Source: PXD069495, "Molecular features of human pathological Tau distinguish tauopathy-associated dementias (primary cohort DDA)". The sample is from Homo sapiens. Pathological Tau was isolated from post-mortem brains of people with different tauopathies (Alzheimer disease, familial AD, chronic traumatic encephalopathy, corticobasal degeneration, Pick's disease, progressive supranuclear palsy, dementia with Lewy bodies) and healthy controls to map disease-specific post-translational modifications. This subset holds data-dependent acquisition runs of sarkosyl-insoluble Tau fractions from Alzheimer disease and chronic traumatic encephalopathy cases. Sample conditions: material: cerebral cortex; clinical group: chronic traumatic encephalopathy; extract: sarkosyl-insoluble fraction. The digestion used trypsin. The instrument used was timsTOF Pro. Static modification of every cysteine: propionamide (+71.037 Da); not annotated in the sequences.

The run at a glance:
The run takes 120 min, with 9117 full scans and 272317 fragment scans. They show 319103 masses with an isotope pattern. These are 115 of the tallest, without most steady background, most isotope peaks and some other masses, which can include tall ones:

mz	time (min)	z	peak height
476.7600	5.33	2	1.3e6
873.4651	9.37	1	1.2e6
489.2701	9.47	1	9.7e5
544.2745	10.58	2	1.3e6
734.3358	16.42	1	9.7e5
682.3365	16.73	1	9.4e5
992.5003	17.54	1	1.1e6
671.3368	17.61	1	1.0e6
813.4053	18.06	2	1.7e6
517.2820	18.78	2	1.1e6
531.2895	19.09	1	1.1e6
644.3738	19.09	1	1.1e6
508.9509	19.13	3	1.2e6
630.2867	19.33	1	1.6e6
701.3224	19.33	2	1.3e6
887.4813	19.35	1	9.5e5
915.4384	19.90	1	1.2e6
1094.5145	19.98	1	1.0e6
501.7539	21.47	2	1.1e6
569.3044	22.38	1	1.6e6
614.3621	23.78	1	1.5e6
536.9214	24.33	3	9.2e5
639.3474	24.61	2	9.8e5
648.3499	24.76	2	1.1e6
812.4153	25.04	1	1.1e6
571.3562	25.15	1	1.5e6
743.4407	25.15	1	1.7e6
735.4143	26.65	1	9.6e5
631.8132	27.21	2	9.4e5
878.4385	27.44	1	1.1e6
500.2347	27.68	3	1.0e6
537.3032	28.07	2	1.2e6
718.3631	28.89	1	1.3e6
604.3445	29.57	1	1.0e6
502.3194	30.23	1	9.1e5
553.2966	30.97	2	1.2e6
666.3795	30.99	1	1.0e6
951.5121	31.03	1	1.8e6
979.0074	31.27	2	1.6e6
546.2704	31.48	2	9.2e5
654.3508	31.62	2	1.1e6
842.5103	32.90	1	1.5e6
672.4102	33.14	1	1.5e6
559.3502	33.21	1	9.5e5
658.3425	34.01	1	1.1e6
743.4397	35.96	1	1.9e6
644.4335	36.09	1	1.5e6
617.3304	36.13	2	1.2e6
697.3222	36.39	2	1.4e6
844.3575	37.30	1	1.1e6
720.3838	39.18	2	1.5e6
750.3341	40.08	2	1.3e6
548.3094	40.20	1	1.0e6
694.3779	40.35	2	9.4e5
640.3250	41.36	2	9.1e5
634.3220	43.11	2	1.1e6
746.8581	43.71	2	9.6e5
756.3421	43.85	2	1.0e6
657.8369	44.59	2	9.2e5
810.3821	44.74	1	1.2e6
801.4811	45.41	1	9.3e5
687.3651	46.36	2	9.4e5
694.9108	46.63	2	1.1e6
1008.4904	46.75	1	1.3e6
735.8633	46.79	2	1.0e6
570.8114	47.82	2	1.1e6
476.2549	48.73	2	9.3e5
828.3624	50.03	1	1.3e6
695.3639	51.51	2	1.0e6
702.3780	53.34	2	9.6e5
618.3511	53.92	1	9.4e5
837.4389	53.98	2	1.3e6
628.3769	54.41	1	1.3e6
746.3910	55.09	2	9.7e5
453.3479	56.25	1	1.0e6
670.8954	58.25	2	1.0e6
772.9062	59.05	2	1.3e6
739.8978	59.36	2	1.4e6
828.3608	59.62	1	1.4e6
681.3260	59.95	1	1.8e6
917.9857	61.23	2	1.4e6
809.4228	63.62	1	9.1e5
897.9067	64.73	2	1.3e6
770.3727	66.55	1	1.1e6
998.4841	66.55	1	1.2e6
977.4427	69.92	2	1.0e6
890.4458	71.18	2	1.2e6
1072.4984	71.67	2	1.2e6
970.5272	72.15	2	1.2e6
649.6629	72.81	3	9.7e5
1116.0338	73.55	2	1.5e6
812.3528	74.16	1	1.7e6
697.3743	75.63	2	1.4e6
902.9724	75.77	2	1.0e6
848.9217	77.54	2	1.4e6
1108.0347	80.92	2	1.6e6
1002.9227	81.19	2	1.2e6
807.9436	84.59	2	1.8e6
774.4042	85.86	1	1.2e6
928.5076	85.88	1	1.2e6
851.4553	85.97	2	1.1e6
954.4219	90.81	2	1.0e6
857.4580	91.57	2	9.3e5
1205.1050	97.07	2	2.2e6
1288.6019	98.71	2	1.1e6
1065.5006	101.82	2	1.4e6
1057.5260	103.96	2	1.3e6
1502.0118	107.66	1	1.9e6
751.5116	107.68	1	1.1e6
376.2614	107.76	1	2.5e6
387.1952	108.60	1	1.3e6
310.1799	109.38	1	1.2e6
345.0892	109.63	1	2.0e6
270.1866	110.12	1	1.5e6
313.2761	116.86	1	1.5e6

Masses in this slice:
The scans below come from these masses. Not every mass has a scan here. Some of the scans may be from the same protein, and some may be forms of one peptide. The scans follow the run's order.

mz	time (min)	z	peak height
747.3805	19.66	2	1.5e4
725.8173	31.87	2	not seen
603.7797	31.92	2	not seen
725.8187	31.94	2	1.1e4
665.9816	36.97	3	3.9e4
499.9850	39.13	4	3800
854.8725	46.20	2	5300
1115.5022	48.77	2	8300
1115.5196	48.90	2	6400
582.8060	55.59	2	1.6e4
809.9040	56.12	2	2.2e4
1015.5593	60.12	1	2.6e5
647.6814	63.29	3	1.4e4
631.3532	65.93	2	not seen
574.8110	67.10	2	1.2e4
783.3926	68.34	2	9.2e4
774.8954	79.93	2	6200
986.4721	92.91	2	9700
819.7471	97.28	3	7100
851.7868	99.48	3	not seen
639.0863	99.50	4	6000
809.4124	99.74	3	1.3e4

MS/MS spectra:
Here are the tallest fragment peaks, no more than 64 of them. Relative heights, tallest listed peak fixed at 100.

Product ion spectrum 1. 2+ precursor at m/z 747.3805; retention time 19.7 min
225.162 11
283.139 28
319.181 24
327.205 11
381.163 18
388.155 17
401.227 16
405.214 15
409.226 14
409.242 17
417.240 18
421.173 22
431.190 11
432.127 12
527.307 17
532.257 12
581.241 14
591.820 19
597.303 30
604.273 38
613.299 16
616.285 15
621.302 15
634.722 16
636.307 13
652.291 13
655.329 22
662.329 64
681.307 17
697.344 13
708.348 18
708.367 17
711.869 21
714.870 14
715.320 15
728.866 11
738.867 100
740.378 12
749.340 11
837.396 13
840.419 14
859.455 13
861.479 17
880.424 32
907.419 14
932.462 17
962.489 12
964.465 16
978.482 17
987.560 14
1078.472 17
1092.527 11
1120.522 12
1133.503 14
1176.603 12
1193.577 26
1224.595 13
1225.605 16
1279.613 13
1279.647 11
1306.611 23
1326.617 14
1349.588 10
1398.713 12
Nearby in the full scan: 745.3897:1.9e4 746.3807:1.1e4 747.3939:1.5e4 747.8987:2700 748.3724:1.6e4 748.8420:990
Ranking:
1. AVVGSDKEYQVNGK 0.99
What each peak is: {"327.21": "b(4)", "417.24": "y(4)", "421.17": "internal EYQ", "532.26": "y(9)-NH3++", "604.27": "y(11)-NH3++", "662.33": "y(12)++", "708.37": "y(6)", "711.87": "y(13)++", "738.87": "precursor-NH3++", "837.40": "y(7)", "1176.60": "b(11)", "1224.60": "y(11)", "1225.61": "y(11) isotope", "1306.61": "y(12)-NH3"}

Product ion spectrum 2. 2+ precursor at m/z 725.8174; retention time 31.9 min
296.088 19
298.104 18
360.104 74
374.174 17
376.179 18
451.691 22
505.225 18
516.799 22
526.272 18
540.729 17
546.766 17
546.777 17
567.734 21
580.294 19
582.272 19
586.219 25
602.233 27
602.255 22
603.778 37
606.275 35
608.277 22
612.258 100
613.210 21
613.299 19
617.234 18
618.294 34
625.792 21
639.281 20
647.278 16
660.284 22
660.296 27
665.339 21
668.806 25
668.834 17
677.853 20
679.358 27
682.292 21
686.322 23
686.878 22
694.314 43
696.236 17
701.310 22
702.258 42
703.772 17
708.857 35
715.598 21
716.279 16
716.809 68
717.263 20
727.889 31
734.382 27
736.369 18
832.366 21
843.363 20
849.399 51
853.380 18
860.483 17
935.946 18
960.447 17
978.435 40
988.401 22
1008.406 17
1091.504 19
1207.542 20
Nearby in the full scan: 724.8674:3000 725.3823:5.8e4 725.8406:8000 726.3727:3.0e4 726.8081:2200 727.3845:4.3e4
Ranking:
1. DEDLEDKTENDK 0.99
What each peak is: {"360.10": "b(3)", "376.18": "y(3)", "505.23": "y(4)", "602.23": "b(5)", "603.78": "y(10)++", "606.28": "y(5)", "716.81": "precursor-H2O++", "717.26": "b(6)", "734.38": "y(6)", "832.37": "y(7)-NH3", "849.40": "y(7)", "978.44": "y(8)", "1091.50": "y(9)"}

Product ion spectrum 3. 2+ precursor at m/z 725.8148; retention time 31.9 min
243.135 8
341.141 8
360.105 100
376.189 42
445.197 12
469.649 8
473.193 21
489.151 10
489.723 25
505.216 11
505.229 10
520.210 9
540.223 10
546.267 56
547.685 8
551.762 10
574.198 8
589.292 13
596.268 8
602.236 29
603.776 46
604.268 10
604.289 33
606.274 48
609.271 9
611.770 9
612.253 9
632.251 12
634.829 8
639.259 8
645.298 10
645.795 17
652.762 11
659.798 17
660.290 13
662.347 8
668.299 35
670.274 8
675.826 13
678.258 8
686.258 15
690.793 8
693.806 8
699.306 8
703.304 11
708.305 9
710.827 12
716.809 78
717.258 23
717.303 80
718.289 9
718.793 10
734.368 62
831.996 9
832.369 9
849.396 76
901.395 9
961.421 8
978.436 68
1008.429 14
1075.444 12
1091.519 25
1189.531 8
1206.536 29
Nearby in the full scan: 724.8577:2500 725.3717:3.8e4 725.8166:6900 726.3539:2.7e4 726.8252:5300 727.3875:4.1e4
The same precursor as scan 2 and at about the same time. Recurring here: scan 2's y(3), y(4), y(5), y(6), y(7), y(8), y(9) and y(10)++.
Ranking:
1. DEDLEDKTENDK 0.99
What each peak is: {"243.14": "internal LE", "360.11": "b(3)", "376.19": "y(3)", "445.20": "a(4)", "473.19": "b(4)", "489.72": "y(8)++", "505.23": "y(4)", "546.27": "y(9)++", "602.24": "b(5)", "603.78": "y(10)++", "606.27": "y(5)", "652.76": "b(11)++", "668.30": "y(11)++", "716.81": "precursor-H2O++", "717.26": "b(6)", "717.30": "precursor-NH3++", "734.37": "y(6)", "832.37": "y(7)-NH3", "849.40": "y(7)", "961.42": "y(8)-NH3", "978.44": "y(8)", "1075.44": "b(9)", "1091.52": "y(9)", "1189.53": "y(10)-NH3", "1206.54": "y(10)"}

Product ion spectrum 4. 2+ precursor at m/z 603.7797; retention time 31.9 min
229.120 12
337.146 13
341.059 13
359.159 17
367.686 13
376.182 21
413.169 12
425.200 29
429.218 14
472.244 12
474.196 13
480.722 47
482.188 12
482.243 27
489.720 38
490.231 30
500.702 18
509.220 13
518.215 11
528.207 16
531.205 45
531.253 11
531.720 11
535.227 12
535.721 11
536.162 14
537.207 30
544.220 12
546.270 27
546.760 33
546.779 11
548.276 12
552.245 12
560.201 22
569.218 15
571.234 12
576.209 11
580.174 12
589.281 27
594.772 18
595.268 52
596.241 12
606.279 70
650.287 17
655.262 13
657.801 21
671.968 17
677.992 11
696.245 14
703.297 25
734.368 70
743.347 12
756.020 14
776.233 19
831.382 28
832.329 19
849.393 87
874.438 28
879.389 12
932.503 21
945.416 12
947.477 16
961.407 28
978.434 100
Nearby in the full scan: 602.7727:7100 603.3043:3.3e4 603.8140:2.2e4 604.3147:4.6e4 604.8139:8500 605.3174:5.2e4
Relative to scan 3, this peptide measures about 244.07 Da lighter. Recurring here: scan 3's y(3), y(5), y(6), y(7), y(8), y(8)++ and y(9)++. Moved by the same mass: that scan's b(4) to 229.12 (b(2) here), b(9) to 831.38 (b(7) here).
Ranking:
1. DLEDKTENDK 0.99
What each peak is: {"229.12": "b(2)", "359.16": "y(3)-NH3", "367.69": "y(6)++", "376.18": "y(3)", "425.20": "y(7)++", "480.72": "y(8)-H2O++", "489.72": "y(8)++", "546.27": "y(9)++", "594.77": "precursor-H2O++", "595.27": "precursor-NH3++", "606.28": "y(5)", "734.37": "y(6)", "831.38": "b(7)", "849.39": "y(7)", "945.42": "b(8)", "961.41": "y(8)-NH3", "978.43": "y(8)"}

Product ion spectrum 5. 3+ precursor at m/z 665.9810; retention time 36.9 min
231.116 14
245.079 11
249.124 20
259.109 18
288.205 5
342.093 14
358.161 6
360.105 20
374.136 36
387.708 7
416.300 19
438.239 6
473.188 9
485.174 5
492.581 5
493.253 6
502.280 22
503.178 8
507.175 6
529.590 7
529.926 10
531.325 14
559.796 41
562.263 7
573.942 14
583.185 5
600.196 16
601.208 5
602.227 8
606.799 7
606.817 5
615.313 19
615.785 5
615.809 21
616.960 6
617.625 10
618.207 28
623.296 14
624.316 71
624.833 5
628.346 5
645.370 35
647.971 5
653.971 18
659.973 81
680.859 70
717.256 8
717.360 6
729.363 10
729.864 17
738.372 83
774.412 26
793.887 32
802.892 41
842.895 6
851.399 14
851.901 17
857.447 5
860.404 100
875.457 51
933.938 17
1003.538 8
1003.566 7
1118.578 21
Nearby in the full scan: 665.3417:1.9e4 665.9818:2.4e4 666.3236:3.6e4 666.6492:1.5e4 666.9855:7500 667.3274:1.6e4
Ranking:
1. EFDEDLEDKTENDKIR 0.99
What each peak is: {"245.08": "internal DE", "249.12": "a(2)", "259.11": "b(2)-H2O", "288.21": "y(2)", "342.09": "internal DED-H2O", "358.16": "internal EDL", "360.11": "internal DED", "374.14": "b(3)-H2O", "387.71": "y(6)++", "416.30": "y(3)", "438.24": "y(7)++", "473.19": "internal DEDL", "502.28": "y(8)++", "503.18": "b(4)-H2O", "507.18": "internal FDED", "531.33": "y(4)", "559.80": "y(9)++", "573.94": "y(14)+++", "615.31": "y(10)-H2O++", "615.81": "y(10)-NH3++", "618.21": "b(5)-H2O", "624.32": "y(10)++", "628.35": "y(5)-NH3", "645.37": "y(5)", "659.97": "precursor-H2O+++", "680.86": "y(11)++", "729.36": "y(12)-H2O++", "729.86": "y(12)-NH3++", "738.37": "y(12)++", "774.41": "y(6)", "793.89": "y(13)-H2O++", "802.89": "y(13)++", "851.40": "y(14)-H2O++", "851.90": "y(14)-NH3++", "857.45": "y(7)-H2O", "860.40": "y(14)++", "875.46": "y(7)", "933.94": "y(15)++", "1003.57": "y(8)", "1118.58": "y(9)"}

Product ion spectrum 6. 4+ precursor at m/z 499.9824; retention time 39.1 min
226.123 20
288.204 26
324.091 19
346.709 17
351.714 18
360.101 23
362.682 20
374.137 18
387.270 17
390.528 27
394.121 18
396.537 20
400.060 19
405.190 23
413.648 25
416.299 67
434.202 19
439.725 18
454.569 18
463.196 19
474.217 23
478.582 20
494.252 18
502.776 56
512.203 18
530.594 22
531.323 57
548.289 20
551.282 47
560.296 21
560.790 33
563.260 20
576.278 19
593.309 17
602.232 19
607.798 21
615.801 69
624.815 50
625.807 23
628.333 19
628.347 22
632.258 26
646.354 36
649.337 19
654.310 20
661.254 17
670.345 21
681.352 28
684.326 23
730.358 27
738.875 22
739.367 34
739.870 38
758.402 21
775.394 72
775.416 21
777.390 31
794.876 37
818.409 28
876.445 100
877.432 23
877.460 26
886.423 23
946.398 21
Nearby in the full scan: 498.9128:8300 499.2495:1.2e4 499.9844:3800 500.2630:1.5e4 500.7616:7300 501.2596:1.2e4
Compared with scan 5, the neutral mass is about 0.98 Da heavier. Shared peaks include that scan's y(2), y(3) and y(4). Shifted by that mass, divided by the ion's charge: scan 5's y(5) to 646.35, y(6) to 775.39, y(7) to 876.45, y(8)++ to 502.78, y(9)++ to 560.30.
Ranking:
1. EFDEDLEDKTEN[+0.9840]DKIR 0.99
What each peak is: {"288.20": "y(2)", "374.14": "b(3)-H2O", "416.30": "y(3)", "454.57": "y(11)+++", "494.25": "y(8)-NH3++", "502.78": "y(8)++", "531.32": "y(4)", "551.28": "y(9)-H2O++", "560.30": "y(9)++", "615.80": "y(10)-H2O++", "624.82": "y(10)++", "628.35": "y(5)-H2O", "646.35": "y(5)", "681.35": "y(11)++", "730.36": "y(12)-NH3++", "738.88": "y(12)++", "775.39": "y(6)", "794.88": "y(13)-NH3++", "876.45": "y(7)"}

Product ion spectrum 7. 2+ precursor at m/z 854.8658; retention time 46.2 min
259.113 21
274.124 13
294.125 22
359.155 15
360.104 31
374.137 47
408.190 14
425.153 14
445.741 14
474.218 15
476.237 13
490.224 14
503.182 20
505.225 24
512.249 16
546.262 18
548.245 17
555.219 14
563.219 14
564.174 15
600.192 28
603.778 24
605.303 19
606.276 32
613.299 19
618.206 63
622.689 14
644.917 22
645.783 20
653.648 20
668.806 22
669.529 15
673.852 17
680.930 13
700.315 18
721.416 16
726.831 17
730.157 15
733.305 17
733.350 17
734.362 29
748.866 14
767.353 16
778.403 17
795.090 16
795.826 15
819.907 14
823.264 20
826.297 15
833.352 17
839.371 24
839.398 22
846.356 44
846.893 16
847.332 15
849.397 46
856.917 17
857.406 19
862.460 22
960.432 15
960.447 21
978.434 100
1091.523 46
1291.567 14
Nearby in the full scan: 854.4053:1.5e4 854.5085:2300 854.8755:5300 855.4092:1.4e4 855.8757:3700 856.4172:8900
Compared with scan 2, the neutral mass is about 258.10 Da heavier. Recurring here: that scan's y(4), y(5), y(7), y(8), y(9) and y(10)++. Shifted by that mass: that scan's b(3) to 618.21 (b(5) here).
Ranking:
1. [-18.0106]-EFDEDLEDKTENDK 0.75
2. something else 0.25
What each peak is: {"359.16": "y(3)-NH3", "360.10": "internal DED", "374.14": "b(3)", "474.22": "internal EDKT", "503.18": "b(4)", "505.23": "y(4)", "546.26": "y(9)++", "600.19": "b(5)-H2O", "603.78": "y(10)++", "606.28": "y(5)", "618.21": "b(5)", "734.36": "y(6)", "846.36": "precursor-NH3++", "849.40": "y(7)", "960.43": "y(8)-H2O", "978.43": "y(8)", "1091.52": "y(9)"}

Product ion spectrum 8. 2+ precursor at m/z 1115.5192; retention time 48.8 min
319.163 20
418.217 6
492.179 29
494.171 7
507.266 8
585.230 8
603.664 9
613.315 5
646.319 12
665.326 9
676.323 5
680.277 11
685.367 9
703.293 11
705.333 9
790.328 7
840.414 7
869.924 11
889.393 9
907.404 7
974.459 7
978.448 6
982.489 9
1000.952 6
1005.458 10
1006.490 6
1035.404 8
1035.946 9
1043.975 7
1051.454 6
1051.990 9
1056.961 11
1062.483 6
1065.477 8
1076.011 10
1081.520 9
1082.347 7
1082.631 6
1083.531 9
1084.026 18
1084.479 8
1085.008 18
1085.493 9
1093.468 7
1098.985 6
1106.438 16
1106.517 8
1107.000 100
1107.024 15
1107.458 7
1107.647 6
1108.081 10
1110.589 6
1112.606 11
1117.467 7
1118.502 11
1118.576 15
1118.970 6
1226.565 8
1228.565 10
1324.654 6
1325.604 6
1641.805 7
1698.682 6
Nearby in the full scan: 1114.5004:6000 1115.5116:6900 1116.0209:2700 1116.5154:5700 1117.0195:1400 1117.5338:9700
Ranking: none found

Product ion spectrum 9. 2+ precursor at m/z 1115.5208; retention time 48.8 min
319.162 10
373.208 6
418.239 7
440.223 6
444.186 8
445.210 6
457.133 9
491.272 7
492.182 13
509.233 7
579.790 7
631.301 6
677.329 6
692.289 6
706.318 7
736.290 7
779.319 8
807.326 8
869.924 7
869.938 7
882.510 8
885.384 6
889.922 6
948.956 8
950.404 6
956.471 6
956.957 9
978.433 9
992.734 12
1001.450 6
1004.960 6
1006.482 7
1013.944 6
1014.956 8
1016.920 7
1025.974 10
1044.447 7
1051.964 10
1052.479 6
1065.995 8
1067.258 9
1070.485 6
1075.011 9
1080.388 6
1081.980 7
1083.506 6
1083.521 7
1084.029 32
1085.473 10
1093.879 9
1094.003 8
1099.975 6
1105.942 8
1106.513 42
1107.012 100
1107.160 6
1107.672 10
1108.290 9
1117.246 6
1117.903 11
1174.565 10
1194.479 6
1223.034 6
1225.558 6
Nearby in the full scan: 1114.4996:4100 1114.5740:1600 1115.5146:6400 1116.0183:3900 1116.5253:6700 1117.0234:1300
Ranking: unknown

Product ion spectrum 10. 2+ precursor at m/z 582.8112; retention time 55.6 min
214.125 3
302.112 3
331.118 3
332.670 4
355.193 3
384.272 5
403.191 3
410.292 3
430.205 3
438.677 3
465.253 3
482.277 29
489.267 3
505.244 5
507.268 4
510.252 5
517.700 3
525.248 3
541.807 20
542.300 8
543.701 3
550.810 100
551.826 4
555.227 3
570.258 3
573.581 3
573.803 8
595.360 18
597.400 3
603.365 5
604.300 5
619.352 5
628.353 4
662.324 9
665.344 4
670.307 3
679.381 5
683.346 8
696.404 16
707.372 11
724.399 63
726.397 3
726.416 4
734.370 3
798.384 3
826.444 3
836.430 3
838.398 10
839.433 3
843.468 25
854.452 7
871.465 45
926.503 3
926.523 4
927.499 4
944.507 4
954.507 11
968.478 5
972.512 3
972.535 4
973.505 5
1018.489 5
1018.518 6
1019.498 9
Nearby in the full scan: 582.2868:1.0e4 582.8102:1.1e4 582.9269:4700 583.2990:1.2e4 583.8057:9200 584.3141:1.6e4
Ranking:
1. RPLDIEFM[+15.9949]K 0.50
2. RPLDLEFM[+15.9949]K 0.50
The sequence fits with Ile and with Leu.
What each peak is (first sequence): {"465.25": "b(4)-NH3", "482.28": "b(4)", "550.81": "precursor-CH4SO++", "570.26": "y(4)", "573.80": "precursor-H2O++", "595.36": "b(5)", "665.34": "y(5)-H2O", "683.35": "y(5)", "696.40": "a(6)", "707.37": "b(6)-NH3", "724.40": "b(6)", "734.37": "y(6)-CH4SO", "798.38": "y(6)", "843.47": "a(7)", "854.45": "b(7)-NH3", "871.47": "b(7)", "944.51": "y(8)-CH4SO", "954.51": "b(8)-CH4SO", "1018.49": "b(8)"}

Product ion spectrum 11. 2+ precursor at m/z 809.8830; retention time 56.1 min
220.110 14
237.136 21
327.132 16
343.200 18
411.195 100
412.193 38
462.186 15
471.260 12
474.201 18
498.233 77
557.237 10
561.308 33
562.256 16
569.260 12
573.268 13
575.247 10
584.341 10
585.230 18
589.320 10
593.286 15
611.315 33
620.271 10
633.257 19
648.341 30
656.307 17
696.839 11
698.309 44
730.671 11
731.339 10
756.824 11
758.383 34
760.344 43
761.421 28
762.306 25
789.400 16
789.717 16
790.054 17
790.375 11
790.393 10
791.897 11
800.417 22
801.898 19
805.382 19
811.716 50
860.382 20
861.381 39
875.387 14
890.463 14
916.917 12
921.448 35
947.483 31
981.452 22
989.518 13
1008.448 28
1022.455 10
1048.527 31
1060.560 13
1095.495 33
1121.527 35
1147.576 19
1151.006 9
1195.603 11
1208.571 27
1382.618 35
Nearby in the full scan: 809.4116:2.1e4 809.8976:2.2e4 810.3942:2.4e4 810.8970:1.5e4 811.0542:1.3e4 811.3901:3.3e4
Ranking:
1. VHCCLYFISPTGH 0.99
What each peak is: {"237.14": "b(2)", "411.20": "y(4)", "462.19": "internal CCL", "498.23": "y(5)", "557.24": "a(4)", "585.23": "b(4)", "611.32": "y(6)", "698.31": "b(5)", "758.38": "y(7)", "760.34": "y(12)++", "861.38": "b(6)", "921.45": "y(8)", "1008.45": "b(7)", "1121.53": "b(8)", "1208.57": "b(9)", "1382.62": "y(11)"}

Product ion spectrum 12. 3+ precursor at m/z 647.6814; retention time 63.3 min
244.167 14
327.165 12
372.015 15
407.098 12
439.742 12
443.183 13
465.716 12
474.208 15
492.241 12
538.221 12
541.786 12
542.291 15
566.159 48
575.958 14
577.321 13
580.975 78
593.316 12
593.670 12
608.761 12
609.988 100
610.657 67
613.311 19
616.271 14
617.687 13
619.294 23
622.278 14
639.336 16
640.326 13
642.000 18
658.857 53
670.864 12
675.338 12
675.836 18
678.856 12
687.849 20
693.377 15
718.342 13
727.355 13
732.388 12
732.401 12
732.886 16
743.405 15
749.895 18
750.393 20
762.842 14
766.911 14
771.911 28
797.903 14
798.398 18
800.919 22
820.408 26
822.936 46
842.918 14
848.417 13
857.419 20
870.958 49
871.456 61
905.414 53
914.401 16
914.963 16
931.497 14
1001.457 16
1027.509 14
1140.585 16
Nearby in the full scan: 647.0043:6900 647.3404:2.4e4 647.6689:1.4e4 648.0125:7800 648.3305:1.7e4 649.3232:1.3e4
Ranking:
1. ISPTGHSLRPLDLEFMK 0.60
2. something else 0.40
What each peak is: {"580.98": "y(15)+++", "593.32": "b(6)", "609.99": "y(16)+++", "642.00": "precursor-NH3+++", "743.41": "y(12)++", "749.90": "b(14)-H2O++", "750.39": "b(14)-NH3++", "771.91": "y(13)++", "870.96": "y(15)++", "871.46": "y(15)++ isotope", "931.50": "b(9)-H2O"}

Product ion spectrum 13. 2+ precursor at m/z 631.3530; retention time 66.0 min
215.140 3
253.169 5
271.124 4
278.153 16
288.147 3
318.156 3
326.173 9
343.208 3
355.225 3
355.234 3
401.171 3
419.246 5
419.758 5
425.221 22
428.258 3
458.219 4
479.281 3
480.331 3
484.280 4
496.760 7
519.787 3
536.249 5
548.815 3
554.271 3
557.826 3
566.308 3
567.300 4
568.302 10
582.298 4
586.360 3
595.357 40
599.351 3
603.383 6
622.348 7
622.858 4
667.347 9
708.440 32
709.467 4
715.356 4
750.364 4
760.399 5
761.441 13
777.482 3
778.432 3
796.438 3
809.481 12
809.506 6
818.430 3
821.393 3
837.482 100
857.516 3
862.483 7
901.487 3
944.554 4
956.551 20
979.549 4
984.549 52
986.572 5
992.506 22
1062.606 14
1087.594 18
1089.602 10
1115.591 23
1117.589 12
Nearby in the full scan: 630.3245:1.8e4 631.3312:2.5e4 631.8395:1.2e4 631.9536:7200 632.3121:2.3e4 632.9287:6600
Ranking:
1. LRPLDIEFMK 0.50
2. LRPLDLEFMK 0.50
The sequence fits with Ile and with Leu.
What each peak is (first sequence): {"253.17": "b(2)-NH3", "278.15": "y(2)", "326.17": "internal PLD", "419.25": "b(7)++", "425.22": "y(3)", "480.33": "b(4)", "496.76": "y(8)++", "536.25": "y(4)-H2O", "595.36": "b(5)", "622.35": "precursor-H2O++", "667.35": "y(5)", "708.44": "b(6)", "837.48": "b(7)", "956.55": "a(8)", "984.55": "b(8)", "992.51": "y(8)", "1087.59": "a(9)", "1115.59": "b(9)"}

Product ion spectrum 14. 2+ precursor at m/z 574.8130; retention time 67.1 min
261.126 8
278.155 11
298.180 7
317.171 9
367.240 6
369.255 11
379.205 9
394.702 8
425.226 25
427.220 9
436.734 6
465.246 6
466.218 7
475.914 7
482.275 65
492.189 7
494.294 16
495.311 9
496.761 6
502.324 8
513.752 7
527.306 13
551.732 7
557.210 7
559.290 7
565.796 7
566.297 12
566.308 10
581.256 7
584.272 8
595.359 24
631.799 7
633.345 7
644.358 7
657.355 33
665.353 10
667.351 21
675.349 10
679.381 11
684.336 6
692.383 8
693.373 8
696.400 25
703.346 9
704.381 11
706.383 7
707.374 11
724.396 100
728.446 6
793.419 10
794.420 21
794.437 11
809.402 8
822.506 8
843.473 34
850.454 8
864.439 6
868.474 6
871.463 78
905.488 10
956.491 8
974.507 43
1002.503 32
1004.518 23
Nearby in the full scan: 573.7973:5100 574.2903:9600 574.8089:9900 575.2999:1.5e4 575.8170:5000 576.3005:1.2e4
Ranking:
1. RPLDIEFMK 0.50
2. RPLDLEFMK 0.50
The sequence fits with Ile and with Leu.
What each peak is (first sequence): {"261.13": "y(2)-NH3", "278.16": "y(2)", "298.18": "b(5)++", "367.24": "b(3)", "425.23": "y(3)", "465.25": "b(4)-NH3", "482.28": "b(4)", "496.76": "y(8)++", "565.80": "precursor-H2O++", "566.30": "precursor-NH3++", "595.36": "b(5)", "667.35": "y(5)", "706.38": "b(6)-H2O", "707.37": "b(6)-NH3", "724.40": "b(6)", "843.47": "a(7)", "871.46": "b(7)", "974.51": "y(8)-H2O", "1002.50": "b(8)"}

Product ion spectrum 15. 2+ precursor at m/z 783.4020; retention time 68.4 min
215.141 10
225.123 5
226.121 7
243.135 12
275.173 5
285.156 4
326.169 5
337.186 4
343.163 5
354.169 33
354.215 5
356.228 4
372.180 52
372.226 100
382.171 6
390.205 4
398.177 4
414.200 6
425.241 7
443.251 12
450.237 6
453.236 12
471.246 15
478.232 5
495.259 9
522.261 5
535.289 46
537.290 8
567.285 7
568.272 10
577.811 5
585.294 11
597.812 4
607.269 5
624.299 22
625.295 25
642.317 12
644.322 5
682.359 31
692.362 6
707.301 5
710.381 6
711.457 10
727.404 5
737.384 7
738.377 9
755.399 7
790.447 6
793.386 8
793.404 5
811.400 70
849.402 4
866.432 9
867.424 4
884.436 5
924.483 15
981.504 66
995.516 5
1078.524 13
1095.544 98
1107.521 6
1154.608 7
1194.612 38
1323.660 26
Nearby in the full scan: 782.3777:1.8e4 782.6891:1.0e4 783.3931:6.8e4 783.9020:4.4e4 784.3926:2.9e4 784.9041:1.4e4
Ranking:
1. ELEVNGIEFYPQK 0.99
What each peak is: {"215.14": "a(2)", "225.12": "b(2)-H2O", "226.12": "internal PQ", "243.14": "b(2)", "275.17": "y(2)", "285.16": "internal NGI", "343.16": "internal EVN", "354.17": "b(3)-H2O", "354.22": "y(3)-H2O", "372.18": "b(3)", "372.23": "y(3)", "390.21": "internal IEF", "414.20": "internal NGIE", "443.25": "a(4)", "453.24": "b(4)-H2O", "471.25": "b(4)", "535.29": "y(4)", "567.29": "b(5)-H2O", "585.29": "b(5)", "597.81": "y(10)++", "624.30": "b(6)-H2O", "642.32": "b(6)", "682.36": "y(5)", "727.40": "a(7)", "737.38": "b(7)-H2O", "738.38": "b(7)-NH3", "755.40": "b(7)", "793.39": "y(6)-H2O", "811.40": "y(6)", "866.43": "b(8)-H2O", "867.42": "b(8)-NH3", "884.44": "b(8)", "924.48": "y(7)", "981.50": "y(8)", "1078.52": "y(9)-NH3", "1095.54": "y(9)", "1194.61": "y(10)", "1323.66": "y(11)"}

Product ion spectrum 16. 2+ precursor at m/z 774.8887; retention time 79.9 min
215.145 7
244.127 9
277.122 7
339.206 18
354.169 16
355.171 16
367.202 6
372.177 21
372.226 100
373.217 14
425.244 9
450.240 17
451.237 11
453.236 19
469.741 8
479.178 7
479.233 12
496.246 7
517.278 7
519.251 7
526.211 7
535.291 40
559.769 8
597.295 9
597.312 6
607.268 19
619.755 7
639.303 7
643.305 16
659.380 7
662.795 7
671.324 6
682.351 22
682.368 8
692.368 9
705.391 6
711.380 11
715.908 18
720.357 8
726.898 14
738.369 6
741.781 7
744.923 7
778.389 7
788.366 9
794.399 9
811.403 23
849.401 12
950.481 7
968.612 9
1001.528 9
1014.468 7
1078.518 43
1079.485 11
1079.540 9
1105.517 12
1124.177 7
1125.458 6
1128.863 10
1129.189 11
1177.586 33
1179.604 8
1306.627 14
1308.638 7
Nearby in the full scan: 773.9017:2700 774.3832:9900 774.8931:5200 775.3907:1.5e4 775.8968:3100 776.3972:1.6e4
Against scan 15, the neutral mass is about 17.03 Da lighter. Shared peaks include scan 15's b(3), y(3), y(4), y(5) and y(6). Shifted by that mass: that scan's b(7) to 738.37, y(9) to 1078.52, y(10) to 1177.59, y(11) to 1306.63.
Ranking:
1. ELEVN[-17.0265]GIEFYPQK 0.75
2. something else 0.25
What each peak is: {"354.17": "b(3)-H2O", "372.18": "b(3)", "372.23": "y(3)", "453.24": "b(4)-H2O", "517.28": "y(4)-H2O", "535.29": "y(4)", "607.27": "b(6)-H2O", "682.35": "y(5)", "720.36": "b(7)-H2O", "738.37": "b(7)", "811.40": "y(6)", "849.40": "b(8)-H2O", "1014.47": "b(9)", "1078.52": "y(9)", "1177.59": "y(10)", "1306.63": "y(11)"}

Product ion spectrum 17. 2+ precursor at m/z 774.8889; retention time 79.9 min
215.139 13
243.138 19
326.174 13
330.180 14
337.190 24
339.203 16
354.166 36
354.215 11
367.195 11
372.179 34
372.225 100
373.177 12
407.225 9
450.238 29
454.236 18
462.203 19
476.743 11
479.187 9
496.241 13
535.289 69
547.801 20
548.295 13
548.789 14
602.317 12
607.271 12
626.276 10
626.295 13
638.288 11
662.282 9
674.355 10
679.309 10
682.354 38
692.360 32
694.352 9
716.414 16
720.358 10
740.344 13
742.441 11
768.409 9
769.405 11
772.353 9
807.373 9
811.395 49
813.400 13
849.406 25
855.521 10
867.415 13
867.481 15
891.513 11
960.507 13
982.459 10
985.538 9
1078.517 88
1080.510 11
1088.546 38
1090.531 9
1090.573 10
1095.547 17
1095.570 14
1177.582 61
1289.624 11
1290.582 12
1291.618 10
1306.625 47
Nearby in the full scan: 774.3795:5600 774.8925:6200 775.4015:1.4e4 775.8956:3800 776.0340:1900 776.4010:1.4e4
Against scan 15, the neutral mass is about 17.03 Da lighter. Shared peaks include that scan's b(2), b(3), y(3), y(4), y(5) and y(6). Moved by the same mass: that scan's b(8) to 867.42, y(9) to 1078.52, y(10) to 1177.58, y(11) to 1306.63.
Ranking:
1. ELEVN[-17.0265]GIEFYPQK 0.65
2. something else 0.35
What each peak is: {"215.14": "a(2)", "243.14": "b(2)", "354.17": "b(3)-H2O", "354.22": "y(3)-H2O", "367.20": "internal VN[-17.0265]GI", "372.18": "b(3)", "372.23": "y(3)", "454.24": "y(7)-NH3++", "535.29": "y(4)", "607.27": "b(6)-H2O", "682.35": "y(5)", "720.36": "b(7)-H2O", "811.40": "y(6)", "849.41": "b(8)-H2O", "867.42": "b(8)", "1078.52": "y(9)", "1177.58": "y(10)", "1289.62": "y(11)-NH3", "1306.63": "y(11)"}

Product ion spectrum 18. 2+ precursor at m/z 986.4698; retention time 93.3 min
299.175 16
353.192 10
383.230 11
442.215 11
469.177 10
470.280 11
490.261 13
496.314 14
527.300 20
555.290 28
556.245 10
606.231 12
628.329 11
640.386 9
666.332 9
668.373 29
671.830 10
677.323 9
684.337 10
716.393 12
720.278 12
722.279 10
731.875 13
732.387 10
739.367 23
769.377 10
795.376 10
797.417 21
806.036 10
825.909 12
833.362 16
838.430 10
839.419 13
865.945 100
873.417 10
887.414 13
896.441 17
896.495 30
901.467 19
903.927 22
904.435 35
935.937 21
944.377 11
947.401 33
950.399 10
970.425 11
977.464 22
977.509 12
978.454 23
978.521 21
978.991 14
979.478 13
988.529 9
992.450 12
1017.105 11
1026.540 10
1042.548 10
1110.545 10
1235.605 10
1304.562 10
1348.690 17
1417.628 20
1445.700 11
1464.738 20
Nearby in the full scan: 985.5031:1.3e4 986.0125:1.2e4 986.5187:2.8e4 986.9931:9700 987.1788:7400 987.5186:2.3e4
Ranking:
1. TPWGIIEVENLNHCEF 0.99
What each peak is: {"442.22": "b(4)", "469.18": "y(3)", "527.30": "a(5)", "555.29": "b(5)", "606.23": "y(4)", "668.37": "b(6)", "720.28": "y(5)", "797.42": "b(7)", "833.36": "y(6)", "839.42": "b(14)++", "887.41": "y(14)++", "896.50": "b(8)", "903.93": "b(15)++", "904.44": "b(15)++ isotope", "935.94": "y(15)++", "947.40": "y(7)", "977.46": "precursor-H2O++", "1304.56": "y(10)", "1348.69": "b(12)-H2O", "1417.63": "y(11)"}

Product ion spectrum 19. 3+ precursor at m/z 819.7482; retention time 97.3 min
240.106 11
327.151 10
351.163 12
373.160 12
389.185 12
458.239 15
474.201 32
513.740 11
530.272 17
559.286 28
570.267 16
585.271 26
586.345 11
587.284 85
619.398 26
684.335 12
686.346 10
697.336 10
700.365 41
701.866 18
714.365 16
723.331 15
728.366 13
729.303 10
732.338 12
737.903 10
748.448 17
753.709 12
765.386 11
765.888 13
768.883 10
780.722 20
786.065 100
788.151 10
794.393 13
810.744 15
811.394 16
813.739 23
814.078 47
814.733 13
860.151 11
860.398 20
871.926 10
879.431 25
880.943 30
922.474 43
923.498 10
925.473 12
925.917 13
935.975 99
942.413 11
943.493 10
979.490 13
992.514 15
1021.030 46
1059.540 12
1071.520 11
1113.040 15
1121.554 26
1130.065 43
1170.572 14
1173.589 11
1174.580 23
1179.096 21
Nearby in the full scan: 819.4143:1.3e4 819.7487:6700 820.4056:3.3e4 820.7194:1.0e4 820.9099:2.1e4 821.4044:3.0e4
Ranking:
1. TPW[+31.9898]GIIEVENLNHCEFALLR 0.90
What each peak is: {"389.19": "a(3)", "474.20": "b(4)", "530.27": "y(8)++", "559.29": "a(5)", "587.28": "b(5)", "619.40": "y(5)", "700.37": "b(6)", "728.37": "internal PW[+31.9898]GIIE", "748.45": "y(6)", "753.71": "y(18)+++", "765.39": "y(12)++", "765.89": "y(12)++ isotope", "786.07": "y(19)+++", "811.39": "b(7)-H2O", "813.74": "precursor-H2O+++", "814.08": "precursor-NH3+++", "879.43": "y(14)++", "922.47": "y(7)", "935.98": "y(15)++", "992.51": "y(16)++", "1021.03": "y(17)++", "1059.54": "y(8)", "1121.55": "y(18)-NH3++", "1130.07": "y(18)++", "1173.59": "y(9)"}

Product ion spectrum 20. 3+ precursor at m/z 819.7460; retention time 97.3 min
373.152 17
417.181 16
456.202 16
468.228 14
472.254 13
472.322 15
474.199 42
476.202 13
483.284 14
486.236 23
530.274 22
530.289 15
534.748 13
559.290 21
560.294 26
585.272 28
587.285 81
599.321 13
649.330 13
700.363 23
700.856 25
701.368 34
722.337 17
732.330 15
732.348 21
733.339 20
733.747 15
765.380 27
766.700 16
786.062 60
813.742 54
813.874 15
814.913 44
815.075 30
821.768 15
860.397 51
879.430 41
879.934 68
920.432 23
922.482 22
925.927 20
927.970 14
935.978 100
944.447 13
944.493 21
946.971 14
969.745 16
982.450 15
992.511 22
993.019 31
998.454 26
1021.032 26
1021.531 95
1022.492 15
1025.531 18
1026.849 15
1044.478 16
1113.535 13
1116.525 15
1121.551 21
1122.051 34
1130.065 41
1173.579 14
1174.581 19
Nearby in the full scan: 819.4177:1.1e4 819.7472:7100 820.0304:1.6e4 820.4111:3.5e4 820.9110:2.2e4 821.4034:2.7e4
Same precursor as scan 19 and at about the same time. Shared peaks include that scan's y(9), y(12)++, y(14)++, y(15)++, y(16)++, y(17)++, y(18)++ and y(19)+++.
Ranking:
1. TPW[+31.9898]GIIEVENLNHCEFALLR 0.90
What each peak is: {"373.15": "internal PW[+31.9898]G", "417.18": "b(3)", "472.32": "y(4)", "474.20": "b(4)", "486.24": "internal PW[+31.9898]GI", "530.27": "y(8)++", "559.29": "a(5)", "587.29": "b(5)", "599.32": "internal PW[+31.9898]GII", "700.36": "b(6)", "700.86": "y(11)++", "765.38": "y(12)++", "786.06": "y(19)+++", "813.74": "precursor-H2O+++", "814.91": "y(13)++", "879.43": "y(14)++", "879.93": "y(14)++ isotope", "922.48": "y(7)", "935.98": "y(15)++", "992.51": "y(16)++", "993.02": "y(16)++ isotope", "1021.03": "y(17)++", "1121.55": "y(18)-NH3++", "1122.05": "y(18)-NH3++ isotope", "1130.07": "y(18)++", "1173.58": "y(9)", "1174.58": "y(9) isotope"}

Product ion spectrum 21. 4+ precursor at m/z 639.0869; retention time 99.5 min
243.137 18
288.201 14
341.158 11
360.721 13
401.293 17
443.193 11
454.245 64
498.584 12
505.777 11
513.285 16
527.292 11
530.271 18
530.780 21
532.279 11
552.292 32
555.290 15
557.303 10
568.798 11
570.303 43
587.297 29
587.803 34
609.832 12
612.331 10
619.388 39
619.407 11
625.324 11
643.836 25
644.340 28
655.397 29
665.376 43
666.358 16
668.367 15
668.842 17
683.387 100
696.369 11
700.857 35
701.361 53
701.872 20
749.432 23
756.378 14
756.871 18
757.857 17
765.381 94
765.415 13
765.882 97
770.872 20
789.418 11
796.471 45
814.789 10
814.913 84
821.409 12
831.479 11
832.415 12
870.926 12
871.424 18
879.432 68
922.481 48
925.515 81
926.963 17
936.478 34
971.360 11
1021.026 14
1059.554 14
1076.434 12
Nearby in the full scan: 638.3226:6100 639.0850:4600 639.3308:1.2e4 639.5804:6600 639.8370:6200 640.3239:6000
Against scan 19, the neutral mass is about 96.10 Da heavier. Shared peaks include that scan's y(5), y(7), y(8), y(8)++, y(12)++, y(14)++ and y(17)++. Shifted by that mass: that scan's b(4) to 570.30 (b(5) here), b(5) to 683.39 (b(6) here), b(6) to 796.47 (b(7) here).
Ranking:
1. KTPWGIIEVENLNHCEFALLR 0.99
What each peak is: {"288.20": "y(2)", "341.16": "internal PWG", "401.29": "y(3)", "454.25": "internal PWGI", "513.29": "b(4)", "530.27": "y(8)++", "552.29": "b(5)-H2O", "568.80": "b(10)-NH3++", "570.30": "b(5)", "587.30": "y(9)++", "587.80": "y(9)++ isotope", "619.39": "y(5)", "625.32": "b(11)-H2O++", "643.84": "y(10)++", "644.34": "y(10)++ isotope", "665.38": "b(6)-H2O", "666.36": "b(6)-NH3", "683.39": "b(6)", "696.37": "internal PWGIIE", "700.86": "y(11)++", "701.36": "y(11)++ isotope", "756.38": "y(12)-H2O++", "756.87": "y(12)-NH3++", "765.38": "y(12)++", "765.88": "y(12)++ isotope", "796.47": "b(7)", "814.91": "y(13)++", "870.93": "y(14)-NH3++", "871.42": "y(14)-NH3++ isotope", "879.43": "y(14)++", "922.48": "y(7)", "925.52": "b(8)", "926.96": "y(15)-H2O++", "1021.03": "y(17)++", "1059.55": "y(8)"}

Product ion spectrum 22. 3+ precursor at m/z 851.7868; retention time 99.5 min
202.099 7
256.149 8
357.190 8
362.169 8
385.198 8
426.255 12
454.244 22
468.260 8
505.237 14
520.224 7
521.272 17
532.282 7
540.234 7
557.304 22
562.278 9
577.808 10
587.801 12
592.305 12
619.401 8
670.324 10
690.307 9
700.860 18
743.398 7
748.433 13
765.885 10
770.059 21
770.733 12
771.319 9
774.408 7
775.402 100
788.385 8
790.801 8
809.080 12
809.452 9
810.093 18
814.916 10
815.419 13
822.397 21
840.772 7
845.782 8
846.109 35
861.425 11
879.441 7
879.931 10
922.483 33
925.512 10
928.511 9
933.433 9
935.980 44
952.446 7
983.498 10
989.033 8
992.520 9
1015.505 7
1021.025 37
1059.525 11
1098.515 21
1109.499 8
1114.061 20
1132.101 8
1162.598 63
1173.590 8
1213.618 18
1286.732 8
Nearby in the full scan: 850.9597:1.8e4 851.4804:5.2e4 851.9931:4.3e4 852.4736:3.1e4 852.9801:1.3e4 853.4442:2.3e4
Same neutral mass as scan 21, in a different charge state and at about the same time. Shared peaks include that scan's b(8), y(5), y(7), y(11)++, y(13)++, y(14)++ and y(17)++.
Ranking:
1. KTPWGIIEVENLNHCEFALLR 0.99
What each peak is: {"357.19": "internal WGI", "454.24": "internal PWGI", "521.27": "y(8)-H2O++", "619.40": "y(5)", "700.86": "y(11)++", "748.43": "y(6)", "775.40": "y(19)+++", "809.08": "y(20)+++", "814.92": "y(13)++", "815.42": "y(13)++ isotope", "845.78": "precursor-H2O+++", "846.11": "precursor-NH3+++", "879.44": "y(14)++", "922.48": "y(7)", "925.51": "b(8)", "935.98": "y(15)++", "983.50": "y(16)-H2O++", "992.52": "y(16)++", "1021.03": "y(17)++", "1059.53": "y(8)", "1114.06": "y(18)++", "1162.60": "y(19)++", "1173.59": "y(9)"}

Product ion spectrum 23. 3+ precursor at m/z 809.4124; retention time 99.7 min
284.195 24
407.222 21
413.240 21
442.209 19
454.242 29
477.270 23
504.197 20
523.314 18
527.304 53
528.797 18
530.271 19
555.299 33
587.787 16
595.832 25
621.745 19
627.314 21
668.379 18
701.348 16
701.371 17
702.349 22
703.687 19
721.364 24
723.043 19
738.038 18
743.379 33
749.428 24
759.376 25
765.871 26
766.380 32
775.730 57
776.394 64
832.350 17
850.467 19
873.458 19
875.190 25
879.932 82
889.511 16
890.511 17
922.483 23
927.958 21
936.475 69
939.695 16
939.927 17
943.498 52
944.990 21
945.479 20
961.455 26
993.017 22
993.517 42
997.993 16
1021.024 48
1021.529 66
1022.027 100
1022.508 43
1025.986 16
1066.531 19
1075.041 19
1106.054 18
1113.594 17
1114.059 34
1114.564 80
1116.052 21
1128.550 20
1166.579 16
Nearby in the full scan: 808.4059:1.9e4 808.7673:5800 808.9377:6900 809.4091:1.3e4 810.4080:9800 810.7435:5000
Relative to scan 20, the neutral mass is about 31.00 Da lighter. Recurring here: that scan's y(7) and y(8)++. Moved by the same mass, divided by the ion's charge: scan 20's y(18)++ to 1114.56, y(19)+++ to 775.73.
Ranking:
1. TPWGIIEVENLN[+0.9840]HCEFALLR 0.75
2. TPWGIIEVEN[+0.9840]LNHCEFALLR 0.20
The peaks do not settle the modification site.
What each peak is (first sequence): {"284.20": "internal GII", "413.24": "internal GIIE", "442.21": "b(4)", "454.24": "internal PWGI", "530.27": "y(8)++", "555.30": "b(5)", "587.79": "y(9)++", "668.38": "b(6)", "701.35": "y(11)++", "743.38": "y(18)+++", "765.87": "y(12)++", "766.38": "y(12)++ isotope", "775.73": "y(19)+++", "879.93": "y(14)++", "922.48": "y(7)", "927.96": "y(15)-NH3++", "936.48": "y(15)++", "993.02": "y(16)++", "993.52": "y(16)++ isotope", "1021.53": "y(17)++", "1022.03": "y(17)++ isotope", "1106.05": "y(18)-NH3++", "1114.56": "y(18)++"}

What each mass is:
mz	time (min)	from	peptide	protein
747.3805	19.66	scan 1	AVVGSDKEYQVNGK	SEPTIN3
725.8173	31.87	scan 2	DEDLEDKTENDK	SEPTIN3
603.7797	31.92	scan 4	DLEDKTENDK	SEPTIN3
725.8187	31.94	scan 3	DEDLEDKTENDK	SEPTIN3
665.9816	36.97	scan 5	EFDEDLEDKTENDKIR	SEPTIN3
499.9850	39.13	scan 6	EFDEDLEDKTEN[+0.9840]DKIR	SEPTIN3
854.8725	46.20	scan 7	[-18.0106]-EFDEDLEDKTENDK (uncertain)	SEPTIN3, if the peptide is right
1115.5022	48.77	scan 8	unknown	-
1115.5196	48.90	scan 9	unknown	-
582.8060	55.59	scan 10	RPLDIEFM[+15.9949]K (I or L uncertain)	SEPTIN3 (or a close relative)
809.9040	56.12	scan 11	VHCCLYFISPTGH	SEPTIN3
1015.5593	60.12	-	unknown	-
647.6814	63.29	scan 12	ISPTGHSLRPLDLEFMK (uncertain)	SEPTIN3, if the peptide is right
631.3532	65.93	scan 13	LRPLDIEFMK (I or L uncertain)	SEPTIN3 (or a close relative)
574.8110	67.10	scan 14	RPLDIEFMK (I or L uncertain)	SEPTIN3 (or a close relative)
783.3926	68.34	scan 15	ELEVNGIEFYPQK	SEPTIN3
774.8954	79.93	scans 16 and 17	ELEVN[-17.0265]GIEFYPQK (uncertain)	SEPTIN3, if the peptide is right
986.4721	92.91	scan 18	TPWGIIEVENLNHCEF	SEPTIN3
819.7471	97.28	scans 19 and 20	TPW[+31.9898]GIIEVENLNHCEFALLR	SEPTIN3
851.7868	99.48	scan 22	KTPWGIIEVENLNHCEFALLR	SEPTIN3
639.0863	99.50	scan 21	KTPWGIIEVENLNHCEFALLR	SEPTIN3
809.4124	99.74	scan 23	TPWGIIEVENLN[+0.9840]HCEFALLR (site uncertain)	SEPTIN3

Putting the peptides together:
- Scans 1, 2, 3, 4, 5, 6, 10, 11, 13, 14, 15, 18, 19, 20, 21, 22 and 23: 11 peptides of Neuronal-specific septin-3 (SEPTIN3, Q9UH03). These scans cover residues 171-183, 185-194, 227-255, 262-275 and 281-301 of its 358 residues. 2 of the peptides could also come from a close relative. Scans 7, 12, 16 and 17 may belong here too.